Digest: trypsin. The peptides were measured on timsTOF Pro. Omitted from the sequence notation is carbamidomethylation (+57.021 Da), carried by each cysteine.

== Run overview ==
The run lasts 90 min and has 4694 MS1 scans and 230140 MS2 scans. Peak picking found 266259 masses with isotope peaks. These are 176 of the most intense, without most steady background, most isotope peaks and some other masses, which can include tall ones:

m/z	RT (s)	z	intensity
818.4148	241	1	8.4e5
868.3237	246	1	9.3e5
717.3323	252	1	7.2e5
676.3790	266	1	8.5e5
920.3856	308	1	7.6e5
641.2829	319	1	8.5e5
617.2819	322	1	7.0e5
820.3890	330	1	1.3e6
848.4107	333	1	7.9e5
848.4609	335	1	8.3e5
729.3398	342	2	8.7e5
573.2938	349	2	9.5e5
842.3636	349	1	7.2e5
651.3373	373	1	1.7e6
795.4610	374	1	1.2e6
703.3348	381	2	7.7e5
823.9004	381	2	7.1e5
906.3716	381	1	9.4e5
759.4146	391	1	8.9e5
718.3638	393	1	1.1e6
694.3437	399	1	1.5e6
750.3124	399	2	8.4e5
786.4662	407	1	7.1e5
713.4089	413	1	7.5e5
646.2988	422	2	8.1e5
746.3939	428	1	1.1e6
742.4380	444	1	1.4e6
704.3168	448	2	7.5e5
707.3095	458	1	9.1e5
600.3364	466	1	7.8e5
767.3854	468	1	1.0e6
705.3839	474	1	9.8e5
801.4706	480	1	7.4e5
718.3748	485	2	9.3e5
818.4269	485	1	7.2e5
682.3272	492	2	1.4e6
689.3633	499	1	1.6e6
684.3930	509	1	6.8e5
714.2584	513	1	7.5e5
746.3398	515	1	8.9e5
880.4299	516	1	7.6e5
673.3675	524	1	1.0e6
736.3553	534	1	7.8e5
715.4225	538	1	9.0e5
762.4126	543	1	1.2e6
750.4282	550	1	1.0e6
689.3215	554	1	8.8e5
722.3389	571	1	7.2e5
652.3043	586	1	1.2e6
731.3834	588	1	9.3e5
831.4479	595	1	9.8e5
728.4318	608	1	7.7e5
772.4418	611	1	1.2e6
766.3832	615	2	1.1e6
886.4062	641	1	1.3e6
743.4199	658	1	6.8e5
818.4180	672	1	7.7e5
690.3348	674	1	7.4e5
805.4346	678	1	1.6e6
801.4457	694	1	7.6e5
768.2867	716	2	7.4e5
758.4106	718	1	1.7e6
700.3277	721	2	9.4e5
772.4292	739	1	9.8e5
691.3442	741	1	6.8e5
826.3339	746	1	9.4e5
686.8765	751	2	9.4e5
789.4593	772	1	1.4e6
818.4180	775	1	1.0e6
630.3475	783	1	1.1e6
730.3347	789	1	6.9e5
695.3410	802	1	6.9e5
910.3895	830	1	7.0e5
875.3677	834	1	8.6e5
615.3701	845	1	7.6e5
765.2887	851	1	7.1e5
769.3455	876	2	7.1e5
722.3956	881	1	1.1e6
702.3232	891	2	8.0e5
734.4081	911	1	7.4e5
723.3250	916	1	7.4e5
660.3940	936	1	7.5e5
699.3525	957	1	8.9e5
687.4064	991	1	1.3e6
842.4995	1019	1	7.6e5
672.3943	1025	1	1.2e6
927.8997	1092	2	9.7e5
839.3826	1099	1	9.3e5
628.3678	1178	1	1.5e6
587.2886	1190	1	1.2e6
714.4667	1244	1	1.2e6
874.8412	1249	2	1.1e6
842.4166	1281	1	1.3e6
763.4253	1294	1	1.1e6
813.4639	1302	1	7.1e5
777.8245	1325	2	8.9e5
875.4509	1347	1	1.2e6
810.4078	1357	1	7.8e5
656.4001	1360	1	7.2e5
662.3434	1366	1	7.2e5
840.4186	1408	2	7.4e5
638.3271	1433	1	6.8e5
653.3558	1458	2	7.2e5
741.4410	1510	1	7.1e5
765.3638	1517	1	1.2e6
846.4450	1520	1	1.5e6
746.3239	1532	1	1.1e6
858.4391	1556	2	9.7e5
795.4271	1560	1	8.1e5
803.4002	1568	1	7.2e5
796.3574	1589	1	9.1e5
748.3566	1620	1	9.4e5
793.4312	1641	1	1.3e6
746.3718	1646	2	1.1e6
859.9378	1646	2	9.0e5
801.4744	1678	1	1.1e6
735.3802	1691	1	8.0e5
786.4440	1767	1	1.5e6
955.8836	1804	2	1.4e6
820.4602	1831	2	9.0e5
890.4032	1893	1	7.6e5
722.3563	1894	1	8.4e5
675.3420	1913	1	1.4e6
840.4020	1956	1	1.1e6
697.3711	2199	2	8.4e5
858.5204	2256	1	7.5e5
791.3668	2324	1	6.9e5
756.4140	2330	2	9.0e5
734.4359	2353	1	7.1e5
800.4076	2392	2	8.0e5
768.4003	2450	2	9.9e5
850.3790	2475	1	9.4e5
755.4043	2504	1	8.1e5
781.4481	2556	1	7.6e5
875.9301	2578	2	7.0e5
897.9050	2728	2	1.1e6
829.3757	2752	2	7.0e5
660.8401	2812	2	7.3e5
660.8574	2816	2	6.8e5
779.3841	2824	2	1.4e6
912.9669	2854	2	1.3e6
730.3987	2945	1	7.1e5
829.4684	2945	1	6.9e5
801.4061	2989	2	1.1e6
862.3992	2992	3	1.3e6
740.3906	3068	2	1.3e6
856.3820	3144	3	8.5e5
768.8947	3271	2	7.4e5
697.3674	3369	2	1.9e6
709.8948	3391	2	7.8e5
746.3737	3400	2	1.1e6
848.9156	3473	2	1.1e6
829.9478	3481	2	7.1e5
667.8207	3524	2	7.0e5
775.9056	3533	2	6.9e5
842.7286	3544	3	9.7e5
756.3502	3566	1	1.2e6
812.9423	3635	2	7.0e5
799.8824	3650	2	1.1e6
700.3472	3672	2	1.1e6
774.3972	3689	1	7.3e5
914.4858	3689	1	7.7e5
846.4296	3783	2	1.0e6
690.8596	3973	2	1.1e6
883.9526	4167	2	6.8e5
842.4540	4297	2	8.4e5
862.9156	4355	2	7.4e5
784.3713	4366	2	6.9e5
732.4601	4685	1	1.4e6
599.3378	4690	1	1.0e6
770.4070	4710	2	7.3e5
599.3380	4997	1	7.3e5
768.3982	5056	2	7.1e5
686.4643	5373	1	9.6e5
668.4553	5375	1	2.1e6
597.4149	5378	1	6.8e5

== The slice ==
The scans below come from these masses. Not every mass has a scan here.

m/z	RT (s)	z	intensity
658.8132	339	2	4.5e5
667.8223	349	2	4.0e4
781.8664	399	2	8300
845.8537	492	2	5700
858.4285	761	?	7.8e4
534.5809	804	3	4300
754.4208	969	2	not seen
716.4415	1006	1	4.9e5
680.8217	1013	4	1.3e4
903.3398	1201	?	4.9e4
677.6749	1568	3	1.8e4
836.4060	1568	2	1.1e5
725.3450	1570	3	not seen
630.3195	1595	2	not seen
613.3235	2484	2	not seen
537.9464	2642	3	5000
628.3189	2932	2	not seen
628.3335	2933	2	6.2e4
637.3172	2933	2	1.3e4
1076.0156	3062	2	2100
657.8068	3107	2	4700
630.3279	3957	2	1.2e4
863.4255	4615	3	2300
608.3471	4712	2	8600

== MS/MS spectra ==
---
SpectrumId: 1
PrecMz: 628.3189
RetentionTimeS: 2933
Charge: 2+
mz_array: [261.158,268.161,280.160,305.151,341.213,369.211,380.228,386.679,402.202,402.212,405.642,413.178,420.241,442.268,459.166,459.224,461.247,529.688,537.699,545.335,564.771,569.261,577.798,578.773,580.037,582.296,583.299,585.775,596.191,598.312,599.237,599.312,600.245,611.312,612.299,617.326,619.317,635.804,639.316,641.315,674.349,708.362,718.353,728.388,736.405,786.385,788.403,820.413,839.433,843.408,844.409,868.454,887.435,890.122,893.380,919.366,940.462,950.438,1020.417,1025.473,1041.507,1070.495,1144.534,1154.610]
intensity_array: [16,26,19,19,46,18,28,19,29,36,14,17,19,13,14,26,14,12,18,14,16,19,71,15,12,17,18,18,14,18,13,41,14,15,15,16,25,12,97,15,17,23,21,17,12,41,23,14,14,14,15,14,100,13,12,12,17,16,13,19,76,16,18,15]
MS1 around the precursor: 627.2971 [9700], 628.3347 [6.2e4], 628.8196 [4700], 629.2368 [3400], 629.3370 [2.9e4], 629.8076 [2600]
ID: TIT[Dehydrated]ATFGYPFR, likely
Identified fragments: 268.161 is internal IT[Dehydrated]A; 280.160 is b3-H2O; 341.213 is a4; 369.211 is b4; 402.212 is y3-NH3; 577.798 is y10^2+; 582.296 is y4; 599.312 is b6-H2O; 617.326 is b6; 619.317 is p-H2O^2+; 639.316 is y5; 674.349 is b7; 786.385 is y6; 887.435 is y7; 940.462 is y8-H2O; 1041.507 is y9; 1154.610 is y10

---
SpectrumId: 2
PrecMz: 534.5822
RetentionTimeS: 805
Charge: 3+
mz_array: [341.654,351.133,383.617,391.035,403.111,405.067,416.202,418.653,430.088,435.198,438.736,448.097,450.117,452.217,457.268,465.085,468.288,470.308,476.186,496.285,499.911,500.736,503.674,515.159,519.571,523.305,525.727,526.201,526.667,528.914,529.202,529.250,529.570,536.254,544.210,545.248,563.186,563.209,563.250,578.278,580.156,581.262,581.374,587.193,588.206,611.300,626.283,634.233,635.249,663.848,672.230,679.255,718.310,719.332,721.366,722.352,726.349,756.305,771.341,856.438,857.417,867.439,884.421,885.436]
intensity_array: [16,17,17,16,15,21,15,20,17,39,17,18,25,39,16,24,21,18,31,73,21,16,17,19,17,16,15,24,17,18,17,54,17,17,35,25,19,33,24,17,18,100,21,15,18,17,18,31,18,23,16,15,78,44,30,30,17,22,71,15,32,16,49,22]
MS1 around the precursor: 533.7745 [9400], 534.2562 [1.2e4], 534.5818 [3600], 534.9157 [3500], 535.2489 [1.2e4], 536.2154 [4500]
ID: CDIRPEIHENYR, near certain
Identified fragments: 416.202 is y6^2+; 435.198 is y3-NH3; 452.217 is y3; 496.285 is internal IRPE; 528.914 is p-NH3^3+; 529.250 is y8^2+; 544.210 is internal HENY; 545.248 is b4; 563.250 is y4-H2O; 581.262 is y4; 663.848 is y10^2+; 718.310 is y5; 721.366 is y11^2+; 771.341 is b6; 884.421 is b7

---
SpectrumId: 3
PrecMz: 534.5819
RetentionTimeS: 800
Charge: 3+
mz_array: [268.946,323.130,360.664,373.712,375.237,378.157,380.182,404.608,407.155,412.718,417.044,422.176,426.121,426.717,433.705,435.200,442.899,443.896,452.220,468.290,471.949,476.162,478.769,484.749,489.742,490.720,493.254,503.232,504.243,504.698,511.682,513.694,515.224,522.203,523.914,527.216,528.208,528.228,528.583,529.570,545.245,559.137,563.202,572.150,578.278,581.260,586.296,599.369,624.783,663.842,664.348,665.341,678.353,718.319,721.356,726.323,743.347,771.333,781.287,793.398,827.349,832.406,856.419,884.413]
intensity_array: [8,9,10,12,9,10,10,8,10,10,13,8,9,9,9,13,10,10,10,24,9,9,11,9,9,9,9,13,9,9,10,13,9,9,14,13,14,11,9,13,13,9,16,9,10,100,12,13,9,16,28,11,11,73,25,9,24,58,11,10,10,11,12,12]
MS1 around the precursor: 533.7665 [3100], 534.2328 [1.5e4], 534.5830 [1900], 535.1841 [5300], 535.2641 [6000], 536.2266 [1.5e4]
Same precursor as scan 2 and at about the same time. Recurring here: scan 2's b4, b6, b7, y3, y4, y5, y10^2+ and y11^2+.
ID: CDIRPEIHENYR, near certain
Identified fragments: 433.705 is b7-H2O^2+; 435.200 is y3-NH3; 442.899 is y10^3+; 452.220 is y3; 528.583 is p-H2O^3+; 545.245 is b4; 581.260 is y4; 663.842 is y10^2+; 718.319 is y5; 721.356 is y11^2+; 771.333 is b6; 856.419 is a7; 884.413 is b7

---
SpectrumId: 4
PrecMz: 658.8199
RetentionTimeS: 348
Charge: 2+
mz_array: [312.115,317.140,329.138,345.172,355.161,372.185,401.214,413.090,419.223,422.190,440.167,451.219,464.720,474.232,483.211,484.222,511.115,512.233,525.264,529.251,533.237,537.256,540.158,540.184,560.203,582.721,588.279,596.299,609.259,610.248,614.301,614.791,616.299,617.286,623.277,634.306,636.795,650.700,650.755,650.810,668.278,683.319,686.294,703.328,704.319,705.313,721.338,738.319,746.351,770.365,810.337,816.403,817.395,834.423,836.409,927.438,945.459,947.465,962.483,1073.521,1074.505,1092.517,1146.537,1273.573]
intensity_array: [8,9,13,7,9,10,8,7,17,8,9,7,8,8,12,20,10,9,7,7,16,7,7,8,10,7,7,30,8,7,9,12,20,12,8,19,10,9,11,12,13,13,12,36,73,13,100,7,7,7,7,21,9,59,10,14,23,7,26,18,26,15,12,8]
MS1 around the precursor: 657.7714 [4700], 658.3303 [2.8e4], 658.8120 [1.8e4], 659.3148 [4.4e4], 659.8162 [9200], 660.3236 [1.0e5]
ID: ATAE[Dehydrated]QISSQTGNK, toss-up / AT[Dehydrated]AEQISSQTGNK, long shot
Identified fragments under the best match: 355.161 is b4; 401.214 is y4-H2O; 419.223 is y4; 483.211 is b5; 537.256 is y10^2+; 596.299 is b6; 614.301 is y12-H2O^2+; 614.791 is y12-NH3^2+; 616.299 is y6-H2O; 617.286 is y6-NH3; 634.306 is y6; 683.319 is b7; 703.328 is y7-H2O; 704.319 is y7-NH3; 721.338 is y7; 770.365 is b8; 816.403 is y8-H2O; 817.395 is y8-NH3; 834.423 is y8; 945.459 is y9-NH3; 962.483 is y9; 1073.521 is y10

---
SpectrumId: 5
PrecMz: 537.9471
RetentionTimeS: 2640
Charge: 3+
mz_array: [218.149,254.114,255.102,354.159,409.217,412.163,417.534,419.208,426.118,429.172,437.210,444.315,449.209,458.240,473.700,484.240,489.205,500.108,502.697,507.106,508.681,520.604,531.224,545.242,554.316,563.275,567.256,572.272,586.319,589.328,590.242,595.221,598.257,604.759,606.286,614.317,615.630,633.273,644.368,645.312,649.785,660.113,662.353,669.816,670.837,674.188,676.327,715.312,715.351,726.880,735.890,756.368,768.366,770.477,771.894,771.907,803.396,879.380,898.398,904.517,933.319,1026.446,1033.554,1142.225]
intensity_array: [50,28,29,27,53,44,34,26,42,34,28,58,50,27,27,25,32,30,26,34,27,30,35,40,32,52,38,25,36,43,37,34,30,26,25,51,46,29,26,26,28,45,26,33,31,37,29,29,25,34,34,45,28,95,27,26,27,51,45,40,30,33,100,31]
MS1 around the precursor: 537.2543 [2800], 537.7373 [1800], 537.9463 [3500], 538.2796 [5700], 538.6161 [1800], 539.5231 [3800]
ID: AAELGHELSMEILAK, very likely
Identified fragments: 218.149 is y2; 254.114 is b3-H2O; 444.315 is y4; 614.317 is y11^2+; 662.353 is y12-NH3^2+; 803.396 is b8-H2O; 904.517 is y8; 1033.554 is y9

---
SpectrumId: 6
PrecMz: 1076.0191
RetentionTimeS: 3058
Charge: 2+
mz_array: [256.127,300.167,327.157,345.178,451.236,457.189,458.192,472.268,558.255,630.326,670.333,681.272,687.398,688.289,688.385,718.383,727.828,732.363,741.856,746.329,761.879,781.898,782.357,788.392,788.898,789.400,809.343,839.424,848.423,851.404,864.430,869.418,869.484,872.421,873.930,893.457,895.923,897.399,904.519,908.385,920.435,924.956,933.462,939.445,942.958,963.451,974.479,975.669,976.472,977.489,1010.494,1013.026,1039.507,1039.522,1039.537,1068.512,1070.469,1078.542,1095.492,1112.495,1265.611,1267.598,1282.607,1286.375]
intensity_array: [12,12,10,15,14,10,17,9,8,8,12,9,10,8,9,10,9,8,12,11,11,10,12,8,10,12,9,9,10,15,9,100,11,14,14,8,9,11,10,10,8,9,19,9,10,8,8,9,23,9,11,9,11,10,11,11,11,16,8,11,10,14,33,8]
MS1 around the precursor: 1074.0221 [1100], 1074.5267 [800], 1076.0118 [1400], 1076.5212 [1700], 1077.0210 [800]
ID: VSSAPGPADQTTGIPTITSTSY, toss-up
Identified fragments: 256.127 is b3-H2O; 327.157 is b4-H2O; 345.178 is b4; 457.189 is y4; 782.357 is b9; 851.404 is y8-H2O; 869.418 is y8; 1039.537 is y10; 1095.492 is b12-NH3; 1112.495 is b12; 1265.611 is b14-NH3; 1282.607 is b14

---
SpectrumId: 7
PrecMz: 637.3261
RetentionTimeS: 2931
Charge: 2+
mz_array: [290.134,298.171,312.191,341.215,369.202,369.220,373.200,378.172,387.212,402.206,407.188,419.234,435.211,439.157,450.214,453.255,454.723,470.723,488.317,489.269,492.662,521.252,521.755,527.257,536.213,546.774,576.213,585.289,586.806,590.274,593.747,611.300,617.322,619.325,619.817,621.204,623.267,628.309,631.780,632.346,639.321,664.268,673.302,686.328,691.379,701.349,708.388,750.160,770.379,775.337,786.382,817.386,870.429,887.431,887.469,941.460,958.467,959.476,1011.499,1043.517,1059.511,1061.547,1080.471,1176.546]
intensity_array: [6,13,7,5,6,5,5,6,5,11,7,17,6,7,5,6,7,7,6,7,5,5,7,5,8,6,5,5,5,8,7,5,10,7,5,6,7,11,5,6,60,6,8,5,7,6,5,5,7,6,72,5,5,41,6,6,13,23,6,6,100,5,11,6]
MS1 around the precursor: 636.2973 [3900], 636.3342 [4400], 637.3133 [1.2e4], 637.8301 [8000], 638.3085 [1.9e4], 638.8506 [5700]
ID: TITATFGYPFR, near certain
Identified fragments: 298.171 is b3-H2O; 369.202 is b4-H2O; 387.212 is b4; 402.206 is y3-NH3; 419.234 is y3; 435.211 is y7-H2O^2+; 521.252 is y9-H2O^2+; 521.755 is y9-NH3^2+; 586.806 is y10^2+; 617.322 is b6-H2O; 628.309 is p-H2O^2+; 639.321 is y5; 786.382 is y6; 887.431 is y7; 958.467 is y8; 1059.511 is y9

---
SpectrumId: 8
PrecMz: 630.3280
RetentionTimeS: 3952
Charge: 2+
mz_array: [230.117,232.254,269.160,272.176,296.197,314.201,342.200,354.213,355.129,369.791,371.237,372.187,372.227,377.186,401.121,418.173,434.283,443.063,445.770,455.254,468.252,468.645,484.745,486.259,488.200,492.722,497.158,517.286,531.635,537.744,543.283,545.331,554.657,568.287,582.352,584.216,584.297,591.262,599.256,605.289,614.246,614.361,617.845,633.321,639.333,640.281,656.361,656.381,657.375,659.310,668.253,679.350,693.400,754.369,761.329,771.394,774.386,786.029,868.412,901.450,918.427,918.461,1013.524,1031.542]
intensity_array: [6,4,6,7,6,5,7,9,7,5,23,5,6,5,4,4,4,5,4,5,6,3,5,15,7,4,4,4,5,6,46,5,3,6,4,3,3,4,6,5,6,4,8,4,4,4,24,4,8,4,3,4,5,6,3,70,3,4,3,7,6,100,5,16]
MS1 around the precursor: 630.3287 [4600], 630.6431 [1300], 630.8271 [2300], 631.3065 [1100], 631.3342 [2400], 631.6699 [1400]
ID: DLIFDLGDPVR, near certain
Identified fragments: 342.200 is b3; 354.213 is y3-NH3; 371.237 is y3; 468.252 is y4-H2O; 486.259 is y4; 543.283 is y5; 656.361 is y6; 754.369 is y7-NH3; 771.394 is y7; 918.461 is y8; 1013.524 is y9-H2O; 1031.542 is y9

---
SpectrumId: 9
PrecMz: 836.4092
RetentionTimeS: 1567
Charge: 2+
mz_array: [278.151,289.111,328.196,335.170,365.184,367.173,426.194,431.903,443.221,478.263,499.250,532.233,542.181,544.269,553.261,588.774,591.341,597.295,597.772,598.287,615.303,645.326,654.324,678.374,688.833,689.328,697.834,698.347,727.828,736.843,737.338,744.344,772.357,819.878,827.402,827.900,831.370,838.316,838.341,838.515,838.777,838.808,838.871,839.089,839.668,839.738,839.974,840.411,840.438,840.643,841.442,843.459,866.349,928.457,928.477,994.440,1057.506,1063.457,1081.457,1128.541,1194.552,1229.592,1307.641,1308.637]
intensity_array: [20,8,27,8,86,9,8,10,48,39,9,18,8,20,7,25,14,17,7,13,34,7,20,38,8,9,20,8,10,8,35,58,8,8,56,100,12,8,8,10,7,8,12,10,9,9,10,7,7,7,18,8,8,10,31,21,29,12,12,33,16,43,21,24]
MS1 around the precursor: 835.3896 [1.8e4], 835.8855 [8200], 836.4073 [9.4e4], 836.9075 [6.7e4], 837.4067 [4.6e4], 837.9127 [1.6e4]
ID: KAQDTAESYSLISMK, near certain
Identified fragments: 278.151 is y2; 328.196 is b3; 365.184 is y3; 426.194 is b4-NH3; 443.221 is b4; 478.263 is y4; 532.233 is b10-H2O^2+; 544.269 is b5; 588.774 is b11-H2O^2+; 591.341 is y5; 597.295 is b6-H2O; 597.772 is b11^2+; 598.287 is b6-NH3; 615.303 is b6; 645.326 is b12-H2O^2+; 654.324 is b12^2+; 678.374 is y6; 688.833 is b13-H2O^2+; 689.328 is b13-NH3^2+; 697.834 is b13^2+; 727.828 is y13-H2O^2+; 736.843 is y13^2+; 744.344 is b7; 772.357 is y14^2+; 827.402 is p-H2O^2+; 827.900 is p-NH3^2+; 831.370 is b8; 841.442 is y7; 928.477 is y8; 994.440 is b9; 1057.506 is y9; 1063.457 is b10-H2O; 1081.457 is b10; 1128.541 is y10; 1194.552 is b11; 1229.592 is y11; 1307.641 is b12; 1308.637 is b12 M+1

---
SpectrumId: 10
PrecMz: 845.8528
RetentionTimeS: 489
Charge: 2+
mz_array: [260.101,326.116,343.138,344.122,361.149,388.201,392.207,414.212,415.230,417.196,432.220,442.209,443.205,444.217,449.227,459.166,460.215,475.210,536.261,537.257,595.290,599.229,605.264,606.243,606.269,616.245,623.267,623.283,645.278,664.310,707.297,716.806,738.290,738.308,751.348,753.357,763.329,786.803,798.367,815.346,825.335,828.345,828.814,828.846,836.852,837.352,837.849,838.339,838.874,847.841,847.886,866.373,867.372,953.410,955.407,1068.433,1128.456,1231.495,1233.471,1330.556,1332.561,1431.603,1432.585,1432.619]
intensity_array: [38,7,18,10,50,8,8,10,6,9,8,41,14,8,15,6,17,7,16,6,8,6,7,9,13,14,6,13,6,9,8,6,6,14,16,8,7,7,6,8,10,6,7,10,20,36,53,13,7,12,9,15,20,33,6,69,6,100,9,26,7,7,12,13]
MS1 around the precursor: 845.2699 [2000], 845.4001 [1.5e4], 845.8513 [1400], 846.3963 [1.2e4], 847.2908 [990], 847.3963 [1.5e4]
ID: MQTVYDSDSQSGSSAK, near certain
Identified fragments: 260.101 is b2; 343.138 is b3-H2O; 344.122 is b3-NH3; 361.149 is b3; 392.207 is y4; 432.220 is a4; 442.209 is b4-H2O; 449.227 is y5; 460.215 is b4; 536.261 is y6; 605.264 is b5-H2O; 606.243 is b5-NH3; 616.245 is y12^2+; 623.283 is b5; 664.310 is y7; 707.297 is y14-H2O^2+; 738.308 is b6; 751.348 is y8; 825.335 is b7; 836.852 is p-H2O^2+; 837.352 is p-NH3^2+; 837.849 is p-NH3^2+ M+1; 866.373 is y9; 953.410 is y10; 1068.433 is y11; 1231.495 is y12; 1330.556 is y13; 1431.603 is y14

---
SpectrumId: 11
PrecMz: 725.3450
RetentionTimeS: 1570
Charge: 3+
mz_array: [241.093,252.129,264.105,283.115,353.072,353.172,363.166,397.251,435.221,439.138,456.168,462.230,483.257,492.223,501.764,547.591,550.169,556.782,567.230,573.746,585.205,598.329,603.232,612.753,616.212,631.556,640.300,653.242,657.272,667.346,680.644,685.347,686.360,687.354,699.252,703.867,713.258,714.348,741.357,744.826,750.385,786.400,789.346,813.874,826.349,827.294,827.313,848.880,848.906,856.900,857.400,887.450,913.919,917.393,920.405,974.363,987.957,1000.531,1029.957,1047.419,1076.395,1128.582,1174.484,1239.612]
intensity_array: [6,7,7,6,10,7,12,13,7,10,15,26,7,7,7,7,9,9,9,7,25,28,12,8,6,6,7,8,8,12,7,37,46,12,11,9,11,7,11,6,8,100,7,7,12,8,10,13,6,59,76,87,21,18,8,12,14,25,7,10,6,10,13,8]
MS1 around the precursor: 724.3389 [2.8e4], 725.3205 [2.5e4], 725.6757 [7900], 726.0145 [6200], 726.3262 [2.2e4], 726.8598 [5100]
ID: VTFNPDNEEQLTTSGSGHIK, very likely
Identified fragments: 397.251 is y3; 435.221 is y9-H2O^2+; 456.168 is internal PDNE; 462.230 is b4; 585.205 is internal PDNEE; 598.329 is y6; 657.272 is b6-NH3; 667.346 is y7-H2O; 685.347 is y7; 786.400 is y8; 856.900 is y16^2+; 857.400 is y16^2+ M+1; 887.450 is y9; 913.919 is y17^2+; 917.393 is b8; 1000.531 is y10; 1128.582 is y11; 1174.484 is b10; 1239.612 is y12-H2O

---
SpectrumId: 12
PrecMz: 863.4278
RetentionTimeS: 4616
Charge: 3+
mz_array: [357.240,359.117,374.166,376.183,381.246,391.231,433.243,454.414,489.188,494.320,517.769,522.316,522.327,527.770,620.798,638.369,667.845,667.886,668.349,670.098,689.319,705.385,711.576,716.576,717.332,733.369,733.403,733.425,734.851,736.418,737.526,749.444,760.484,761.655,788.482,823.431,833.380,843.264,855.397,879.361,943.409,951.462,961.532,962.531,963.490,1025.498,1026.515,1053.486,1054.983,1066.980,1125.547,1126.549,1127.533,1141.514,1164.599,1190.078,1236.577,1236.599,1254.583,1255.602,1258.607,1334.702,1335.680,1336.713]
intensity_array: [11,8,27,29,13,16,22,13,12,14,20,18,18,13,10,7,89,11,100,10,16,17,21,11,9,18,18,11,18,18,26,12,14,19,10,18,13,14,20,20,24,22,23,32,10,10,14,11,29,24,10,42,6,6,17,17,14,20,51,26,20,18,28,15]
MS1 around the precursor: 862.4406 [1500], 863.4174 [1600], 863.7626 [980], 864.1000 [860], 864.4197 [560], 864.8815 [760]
ID: LPPTLNLDCTEPEFDLNYVPLK, very likely
Identified fragments: 374.166 is internal PEF; 376.183 is internal FDL; 391.231 is b4-H2O; 522.327 is b5; 667.845 is y11^2+; 668.349 is y11^2+ M+1; 733.425 is y6; 749.444 is b7; 961.532 is y8; 1125.547 is b10; 1236.599 is b11-H2O; 1254.583 is b11; 1334.702 is y11

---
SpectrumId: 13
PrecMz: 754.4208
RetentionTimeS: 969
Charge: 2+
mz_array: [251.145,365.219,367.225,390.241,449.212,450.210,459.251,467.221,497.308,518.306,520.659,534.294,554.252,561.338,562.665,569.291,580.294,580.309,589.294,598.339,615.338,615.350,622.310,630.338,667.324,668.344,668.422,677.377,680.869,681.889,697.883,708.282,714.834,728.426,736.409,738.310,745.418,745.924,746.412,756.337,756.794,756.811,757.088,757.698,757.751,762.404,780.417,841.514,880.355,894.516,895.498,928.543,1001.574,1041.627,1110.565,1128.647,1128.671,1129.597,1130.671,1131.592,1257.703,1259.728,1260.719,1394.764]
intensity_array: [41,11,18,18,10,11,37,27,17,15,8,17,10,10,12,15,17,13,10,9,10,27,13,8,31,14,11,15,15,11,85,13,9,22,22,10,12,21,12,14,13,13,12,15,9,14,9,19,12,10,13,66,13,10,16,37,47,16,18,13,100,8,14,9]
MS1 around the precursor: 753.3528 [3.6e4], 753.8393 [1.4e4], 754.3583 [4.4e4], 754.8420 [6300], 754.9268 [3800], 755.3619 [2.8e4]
ID: IHESLSLLRPQSK, near certain
Identified fragments: 251.145 is b2; 449.212 is b4-H2O; 459.251 is y4; 467.221 is b4; 580.309 is b5; 615.350 is y5; 667.324 is b6; 697.883 is y12^2+; 728.426 is y6; 745.418 is p-H2O^2+; 745.924 is p-NH3^2+; 762.404 is b7-H2O; 780.417 is b7; 841.514 is y7; 928.543 is y8; 1041.627 is y9; 1128.647 is b10-H2O; 1128.671 is y10; 1257.703 is y11; 1394.764 is y12

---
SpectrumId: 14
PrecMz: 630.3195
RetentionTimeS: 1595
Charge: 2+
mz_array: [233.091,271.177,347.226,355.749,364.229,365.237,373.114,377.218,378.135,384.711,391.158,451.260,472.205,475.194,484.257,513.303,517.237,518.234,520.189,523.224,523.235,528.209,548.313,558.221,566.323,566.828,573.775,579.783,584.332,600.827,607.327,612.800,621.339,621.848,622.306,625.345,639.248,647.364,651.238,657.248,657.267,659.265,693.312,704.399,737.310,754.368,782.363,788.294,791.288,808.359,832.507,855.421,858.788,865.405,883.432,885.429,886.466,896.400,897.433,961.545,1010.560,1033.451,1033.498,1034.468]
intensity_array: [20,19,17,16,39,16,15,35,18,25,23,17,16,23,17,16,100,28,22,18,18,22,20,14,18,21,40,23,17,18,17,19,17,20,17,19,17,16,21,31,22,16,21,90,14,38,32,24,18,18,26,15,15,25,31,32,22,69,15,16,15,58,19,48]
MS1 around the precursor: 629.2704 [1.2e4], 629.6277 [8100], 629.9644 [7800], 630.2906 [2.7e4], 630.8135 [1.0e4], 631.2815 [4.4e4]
ID: ILHNFEEMVK, near certain
Identified fragments: 364.229 is b3; 377.218 is y3; 391.158 is internal NFE; 517.237 is y8^2+; 573.775 is y9^2+; 607.327 is b5-H2O; 625.345 is b5; 754.368 is b6; 782.363 is y6; 865.405 is b7-H2O; 883.432 is b7; 896.400 is y7; 1033.451 is y8

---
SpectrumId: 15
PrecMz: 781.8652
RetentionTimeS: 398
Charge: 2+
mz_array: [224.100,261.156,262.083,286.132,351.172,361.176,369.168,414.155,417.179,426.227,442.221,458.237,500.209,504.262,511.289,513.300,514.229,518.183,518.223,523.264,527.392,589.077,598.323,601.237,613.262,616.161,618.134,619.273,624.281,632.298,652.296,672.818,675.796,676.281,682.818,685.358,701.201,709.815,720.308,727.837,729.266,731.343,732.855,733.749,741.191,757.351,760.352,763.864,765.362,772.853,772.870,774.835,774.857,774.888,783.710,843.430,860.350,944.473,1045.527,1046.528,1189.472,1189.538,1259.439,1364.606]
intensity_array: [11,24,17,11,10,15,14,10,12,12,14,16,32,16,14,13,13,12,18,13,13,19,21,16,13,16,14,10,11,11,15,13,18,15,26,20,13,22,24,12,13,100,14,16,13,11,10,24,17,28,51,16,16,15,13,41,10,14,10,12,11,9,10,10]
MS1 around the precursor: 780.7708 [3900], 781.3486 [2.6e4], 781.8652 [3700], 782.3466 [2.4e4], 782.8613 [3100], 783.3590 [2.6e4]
ID: TPSTMTTSASSHLNK, near certain
Identified fragments: 261.156 is y2; 286.132 is b3; 369.168 is b4-H2O; 417.179 is internal PSTM; 500.209 is b5-H2O; 511.289 is y4; 518.223 is b5; 523.264 is y10^2+; 598.323 is y5; 619.273 is b6; 682.818 is y13^2+; 685.358 is y6; 720.308 is b7; 731.343 is y14^2+; 772.870 is p-H2O^2+; 843.430 is y8; 944.473 is y9; 1045.527 is y10; 1046.528 is y10 M+1; 1189.538 is b12

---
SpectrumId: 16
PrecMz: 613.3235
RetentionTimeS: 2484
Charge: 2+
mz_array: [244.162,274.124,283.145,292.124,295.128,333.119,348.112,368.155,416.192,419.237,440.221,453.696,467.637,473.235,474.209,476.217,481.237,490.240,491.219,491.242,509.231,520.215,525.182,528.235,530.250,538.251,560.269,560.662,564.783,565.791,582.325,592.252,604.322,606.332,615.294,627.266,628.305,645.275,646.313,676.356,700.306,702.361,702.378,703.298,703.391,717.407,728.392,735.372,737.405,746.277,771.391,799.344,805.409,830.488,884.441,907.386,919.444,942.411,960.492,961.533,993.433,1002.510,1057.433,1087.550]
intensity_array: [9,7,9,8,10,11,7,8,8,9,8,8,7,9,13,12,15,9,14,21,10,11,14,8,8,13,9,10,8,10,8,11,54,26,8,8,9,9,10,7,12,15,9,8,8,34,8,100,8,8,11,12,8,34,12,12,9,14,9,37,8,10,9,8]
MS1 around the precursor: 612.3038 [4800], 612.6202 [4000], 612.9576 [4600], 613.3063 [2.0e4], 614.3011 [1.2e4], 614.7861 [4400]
ID: YTMLLIQTDK, near certain
Identified fragments: 473.235 is y4-H2O; 474.209 is y4-NH3; 491.242 is y4; 509.231 is b4; 604.322 is y5; 717.407 is y6; 830.488 is y7; 961.533 is y8

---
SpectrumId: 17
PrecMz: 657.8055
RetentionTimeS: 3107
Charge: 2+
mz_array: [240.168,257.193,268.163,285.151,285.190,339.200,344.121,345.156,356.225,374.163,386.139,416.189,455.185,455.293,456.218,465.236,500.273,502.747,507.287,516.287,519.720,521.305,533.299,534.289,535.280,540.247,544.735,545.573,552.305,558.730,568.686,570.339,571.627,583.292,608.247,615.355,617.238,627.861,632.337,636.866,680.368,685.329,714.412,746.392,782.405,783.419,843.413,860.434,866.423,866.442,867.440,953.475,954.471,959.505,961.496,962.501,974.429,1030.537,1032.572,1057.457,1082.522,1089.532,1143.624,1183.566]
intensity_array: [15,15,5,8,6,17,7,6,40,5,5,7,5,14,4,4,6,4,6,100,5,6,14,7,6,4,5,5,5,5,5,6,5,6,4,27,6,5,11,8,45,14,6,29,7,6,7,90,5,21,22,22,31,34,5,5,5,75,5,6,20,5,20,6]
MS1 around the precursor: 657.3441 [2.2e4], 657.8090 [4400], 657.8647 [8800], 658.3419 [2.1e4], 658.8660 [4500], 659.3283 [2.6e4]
ID: MTESWFSALSR, near certain
Identified fragments: 344.121 is b3-H2O; 533.299 is y5; 617.238 is b5-H2O; 680.368 is y6; 866.442 is y7; 867.440 is y7 M+1; 953.475 is y8; 1082.522 is y9; 1183.566 is y10

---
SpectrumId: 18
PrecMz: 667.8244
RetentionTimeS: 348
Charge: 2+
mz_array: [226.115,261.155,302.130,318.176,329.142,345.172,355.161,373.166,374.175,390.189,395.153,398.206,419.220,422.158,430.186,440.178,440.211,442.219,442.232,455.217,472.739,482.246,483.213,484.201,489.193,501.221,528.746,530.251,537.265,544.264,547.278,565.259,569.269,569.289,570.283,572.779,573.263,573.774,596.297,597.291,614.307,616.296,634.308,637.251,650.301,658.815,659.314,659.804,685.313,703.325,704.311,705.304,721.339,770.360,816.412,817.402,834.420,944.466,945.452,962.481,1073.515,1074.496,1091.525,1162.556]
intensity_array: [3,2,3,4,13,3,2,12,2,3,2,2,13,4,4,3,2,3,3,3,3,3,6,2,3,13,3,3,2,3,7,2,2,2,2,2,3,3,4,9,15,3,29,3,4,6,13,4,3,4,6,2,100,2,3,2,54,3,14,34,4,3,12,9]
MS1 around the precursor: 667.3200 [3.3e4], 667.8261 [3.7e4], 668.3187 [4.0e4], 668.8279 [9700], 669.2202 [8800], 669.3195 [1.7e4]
ID: ATAEQISSQTGNK, near certain
Identified fragments: 226.115 is b3-H2O; 261.155 is y2; 302.130 is internal TAE; 318.176 is y3; 329.142 is internal AEQ; 345.172 is a4; 355.161 is b4-H2O; 373.166 is b4; 419.220 is y4; 430.186 is internal TAEQ; 472.739 is y9-H2O^2+; 483.213 is b5-H2O; 484.201 is b5-NH3; 501.221 is b5; 530.251 is y5-NH3; 537.265 is y10-H2O^2+; 547.278 is y5; 572.779 is y11-H2O^2+; 573.263 is y11-NH3^2+; 596.297 is b6-H2O; 614.307 is b6; 616.296 is y6-H2O; 634.308 is y6; 658.815 is p-H2O^2+; 659.314 is p-NH3^2+; 703.325 is y7-H2O; 704.311 is y7-NH3; 721.339 is y7; 770.360 is b8-H2O; 816.412 is y8-H2O; 817.402 is y8-NH3; 834.420 is y8; 944.466 is y9-H2O; 945.452 is y9-NH3; 962.481 is y9; 1073.515 is y10-H2O; 1074.496 is b11; 1091.525 is y10; 1162.556 is y11

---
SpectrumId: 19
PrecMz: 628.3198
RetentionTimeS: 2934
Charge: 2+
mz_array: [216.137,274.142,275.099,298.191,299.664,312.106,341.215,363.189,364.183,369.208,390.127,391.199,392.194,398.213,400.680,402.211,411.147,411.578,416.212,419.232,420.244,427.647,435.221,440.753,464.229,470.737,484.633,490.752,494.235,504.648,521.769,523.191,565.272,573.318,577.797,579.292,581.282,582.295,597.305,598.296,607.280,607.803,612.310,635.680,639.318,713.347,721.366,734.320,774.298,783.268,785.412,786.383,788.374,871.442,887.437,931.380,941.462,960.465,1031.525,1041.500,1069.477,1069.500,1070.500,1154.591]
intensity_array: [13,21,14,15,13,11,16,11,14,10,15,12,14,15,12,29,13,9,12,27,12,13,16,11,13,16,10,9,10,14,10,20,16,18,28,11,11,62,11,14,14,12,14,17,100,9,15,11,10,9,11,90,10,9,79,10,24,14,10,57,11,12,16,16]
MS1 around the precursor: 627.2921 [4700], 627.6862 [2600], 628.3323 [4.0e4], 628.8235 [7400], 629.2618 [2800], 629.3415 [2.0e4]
Compared with scan 7, the neutral mass is about 18.01 Da lighter. The peaks in common include that scan's y3, y5, y6 and y7. Shifted by that mass, divided by the ion's charge: scan 7's b4 to 369.208, y9 to 1041.500, y10^2+ to 577.797.
ID: TIT[Dehydrated]ATFGYPFR, very likely
Identified fragments: 341.215 is a4; 369.208 is b4; 402.211 is y3-NH3; 419.232 is y3; 470.737 is y8-H2O^2+; 565.272 is y4-NH3; 577.797 is y10^2+; 582.295 is y4; 639.318 is y5; 786.383 is y6; 887.437 is y7; 1041.500 is y9; 1154.591 is y10

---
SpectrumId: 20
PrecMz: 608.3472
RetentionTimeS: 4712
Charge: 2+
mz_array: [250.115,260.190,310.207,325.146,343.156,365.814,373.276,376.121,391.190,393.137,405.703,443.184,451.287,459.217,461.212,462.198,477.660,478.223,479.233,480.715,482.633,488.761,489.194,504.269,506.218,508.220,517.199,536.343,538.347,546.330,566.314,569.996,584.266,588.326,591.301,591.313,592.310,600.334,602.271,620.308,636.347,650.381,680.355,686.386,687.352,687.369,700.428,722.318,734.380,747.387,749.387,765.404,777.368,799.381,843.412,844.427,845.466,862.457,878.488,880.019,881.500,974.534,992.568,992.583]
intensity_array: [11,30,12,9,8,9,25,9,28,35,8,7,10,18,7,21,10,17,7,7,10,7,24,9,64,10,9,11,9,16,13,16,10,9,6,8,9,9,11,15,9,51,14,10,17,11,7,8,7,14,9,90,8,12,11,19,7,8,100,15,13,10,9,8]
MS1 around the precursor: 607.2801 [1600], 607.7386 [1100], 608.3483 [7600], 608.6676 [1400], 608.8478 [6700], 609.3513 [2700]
ID: [Gln->pyro-Glu]-QLILDNYILK, near certain
Identified fragments: 260.190 is y2; 310.207 is a3; 343.156 is internal LDN; 373.276 is y3; 393.137 is internal DNY; 451.287 is b4; 506.218 is internal LDNY; 536.343 is y4; 566.314 is b5; 650.381 is y5; 680.355 is b6; 747.387 is y6-H2O; 765.404 is y6; 843.412 is b7; 878.488 is y7; 974.534 is y8-NH3

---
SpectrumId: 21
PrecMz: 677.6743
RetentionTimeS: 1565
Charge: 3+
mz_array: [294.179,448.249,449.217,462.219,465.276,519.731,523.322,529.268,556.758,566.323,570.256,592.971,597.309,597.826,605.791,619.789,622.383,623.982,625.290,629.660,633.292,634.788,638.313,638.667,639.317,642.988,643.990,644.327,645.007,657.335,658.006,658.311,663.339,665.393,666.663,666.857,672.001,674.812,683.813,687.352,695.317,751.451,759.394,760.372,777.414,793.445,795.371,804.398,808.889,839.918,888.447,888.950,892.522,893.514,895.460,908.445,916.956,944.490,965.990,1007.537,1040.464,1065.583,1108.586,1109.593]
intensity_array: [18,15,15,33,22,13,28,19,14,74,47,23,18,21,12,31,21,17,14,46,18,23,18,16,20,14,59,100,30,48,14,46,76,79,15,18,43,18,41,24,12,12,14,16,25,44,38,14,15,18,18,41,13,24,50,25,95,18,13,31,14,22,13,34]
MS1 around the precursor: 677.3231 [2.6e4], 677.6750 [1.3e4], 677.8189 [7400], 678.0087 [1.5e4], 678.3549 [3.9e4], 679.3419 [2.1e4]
ID: TPGPAAYHQTDVQVTK[Carbamyl]FK, very likely
Identified fragments: 294.179 is y2; 448.249 is y3-NH3; 462.219 is b9^2+; 465.276 is y3; 566.323 is y4; 570.256 is b11^2+; 619.789 is b12^2+; 643.990 is y17^3+; 644.327 is y17^3+ M+1; 658.311 is b7; 665.393 is y5; 672.001 is p-NH3^3+; 674.812 is b13-H2O^2+; 683.813 is b13^2+; 687.352 is y11^2+; 760.372 is y12-NH3^2+; 793.445 is y6; 795.371 is b8; 804.398 is y13^2+; 839.918 is y14^2+; 888.447 is y15^2+; 892.522 is y7; 908.445 is y16-NH3^2+; 916.956 is y16^2+; 1007.537 is y8; 1108.586 is y9

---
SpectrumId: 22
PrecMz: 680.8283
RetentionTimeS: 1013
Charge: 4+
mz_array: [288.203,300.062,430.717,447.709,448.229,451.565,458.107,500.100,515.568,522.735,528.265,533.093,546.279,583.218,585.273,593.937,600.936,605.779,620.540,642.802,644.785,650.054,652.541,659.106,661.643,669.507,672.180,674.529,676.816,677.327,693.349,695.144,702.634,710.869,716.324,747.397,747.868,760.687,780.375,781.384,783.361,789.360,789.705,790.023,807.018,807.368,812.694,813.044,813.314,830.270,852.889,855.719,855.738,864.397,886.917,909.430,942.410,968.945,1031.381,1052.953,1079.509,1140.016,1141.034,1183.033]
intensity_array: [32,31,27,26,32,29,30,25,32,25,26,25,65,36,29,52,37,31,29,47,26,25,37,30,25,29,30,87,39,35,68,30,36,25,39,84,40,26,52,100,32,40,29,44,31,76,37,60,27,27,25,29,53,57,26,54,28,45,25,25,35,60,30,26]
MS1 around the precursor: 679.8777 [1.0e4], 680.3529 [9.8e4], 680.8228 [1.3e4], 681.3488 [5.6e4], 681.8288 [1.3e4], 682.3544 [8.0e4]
ID: LK[Carbamyl]ASGVGQHHNAHNFGNQSFEELR, long shot / [Carbamyl]-LKASGVGQHHNAHNFGNQSFEELR, long shot
Identified fragments under the best match: 288.203 is y2; 528.265 is y4-H2O; 546.279 is y4; 693.349 is y5; 747.868 is b14^2+; 780.375 is y6; 812.694 is y22^3+; 968.945 is y16^2+; 1052.953 is y18-NH3^2+; 1079.509 is y9; 1183.033 is y21^2+

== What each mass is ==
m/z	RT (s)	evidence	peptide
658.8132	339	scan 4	ATAE[Dehydrated]QISSQTGNK (site uncertain)
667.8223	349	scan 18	ATAEQISSQTGNK
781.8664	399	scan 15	TPSTMTTSASSHLNK
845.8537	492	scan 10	MQTVYDSDSQSGSSAK
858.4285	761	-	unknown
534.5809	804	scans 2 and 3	CDIRPEIHENYR
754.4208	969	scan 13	IHESLSLLRPQSK
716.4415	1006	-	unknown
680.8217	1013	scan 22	LK[Carbamyl]ASGVGQHHNAHNFGNQSFEELR (only a guess)
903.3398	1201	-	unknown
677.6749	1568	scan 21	TPGPAAYHQTDVQVTK[Carbamyl]FK
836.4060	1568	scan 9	KAQDTAESYSLISMK
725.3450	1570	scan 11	VTFNPDNEEQLTTSGSGHIK
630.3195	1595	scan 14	ILHNFEEMVK
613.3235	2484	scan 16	YTMLLIQTDK
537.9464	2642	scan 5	AAELGHELSMEILAK
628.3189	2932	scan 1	TIT[Dehydrated]ATFGYPFR (uncertain)
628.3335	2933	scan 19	TIT[Dehydrated]ATFGYPFR
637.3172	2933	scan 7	TITATFGYPFR
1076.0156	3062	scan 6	VSSAPGPADQTTGIPTITSTSY (uncertain)
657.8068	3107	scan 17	MTESWFSALSR
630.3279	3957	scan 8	DLIFDLGDPVR
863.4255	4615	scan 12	LPPTLNLDCTEPEFDLNYVPLK
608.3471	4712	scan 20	[Gln->pyro-Glu]-QLILDNYILK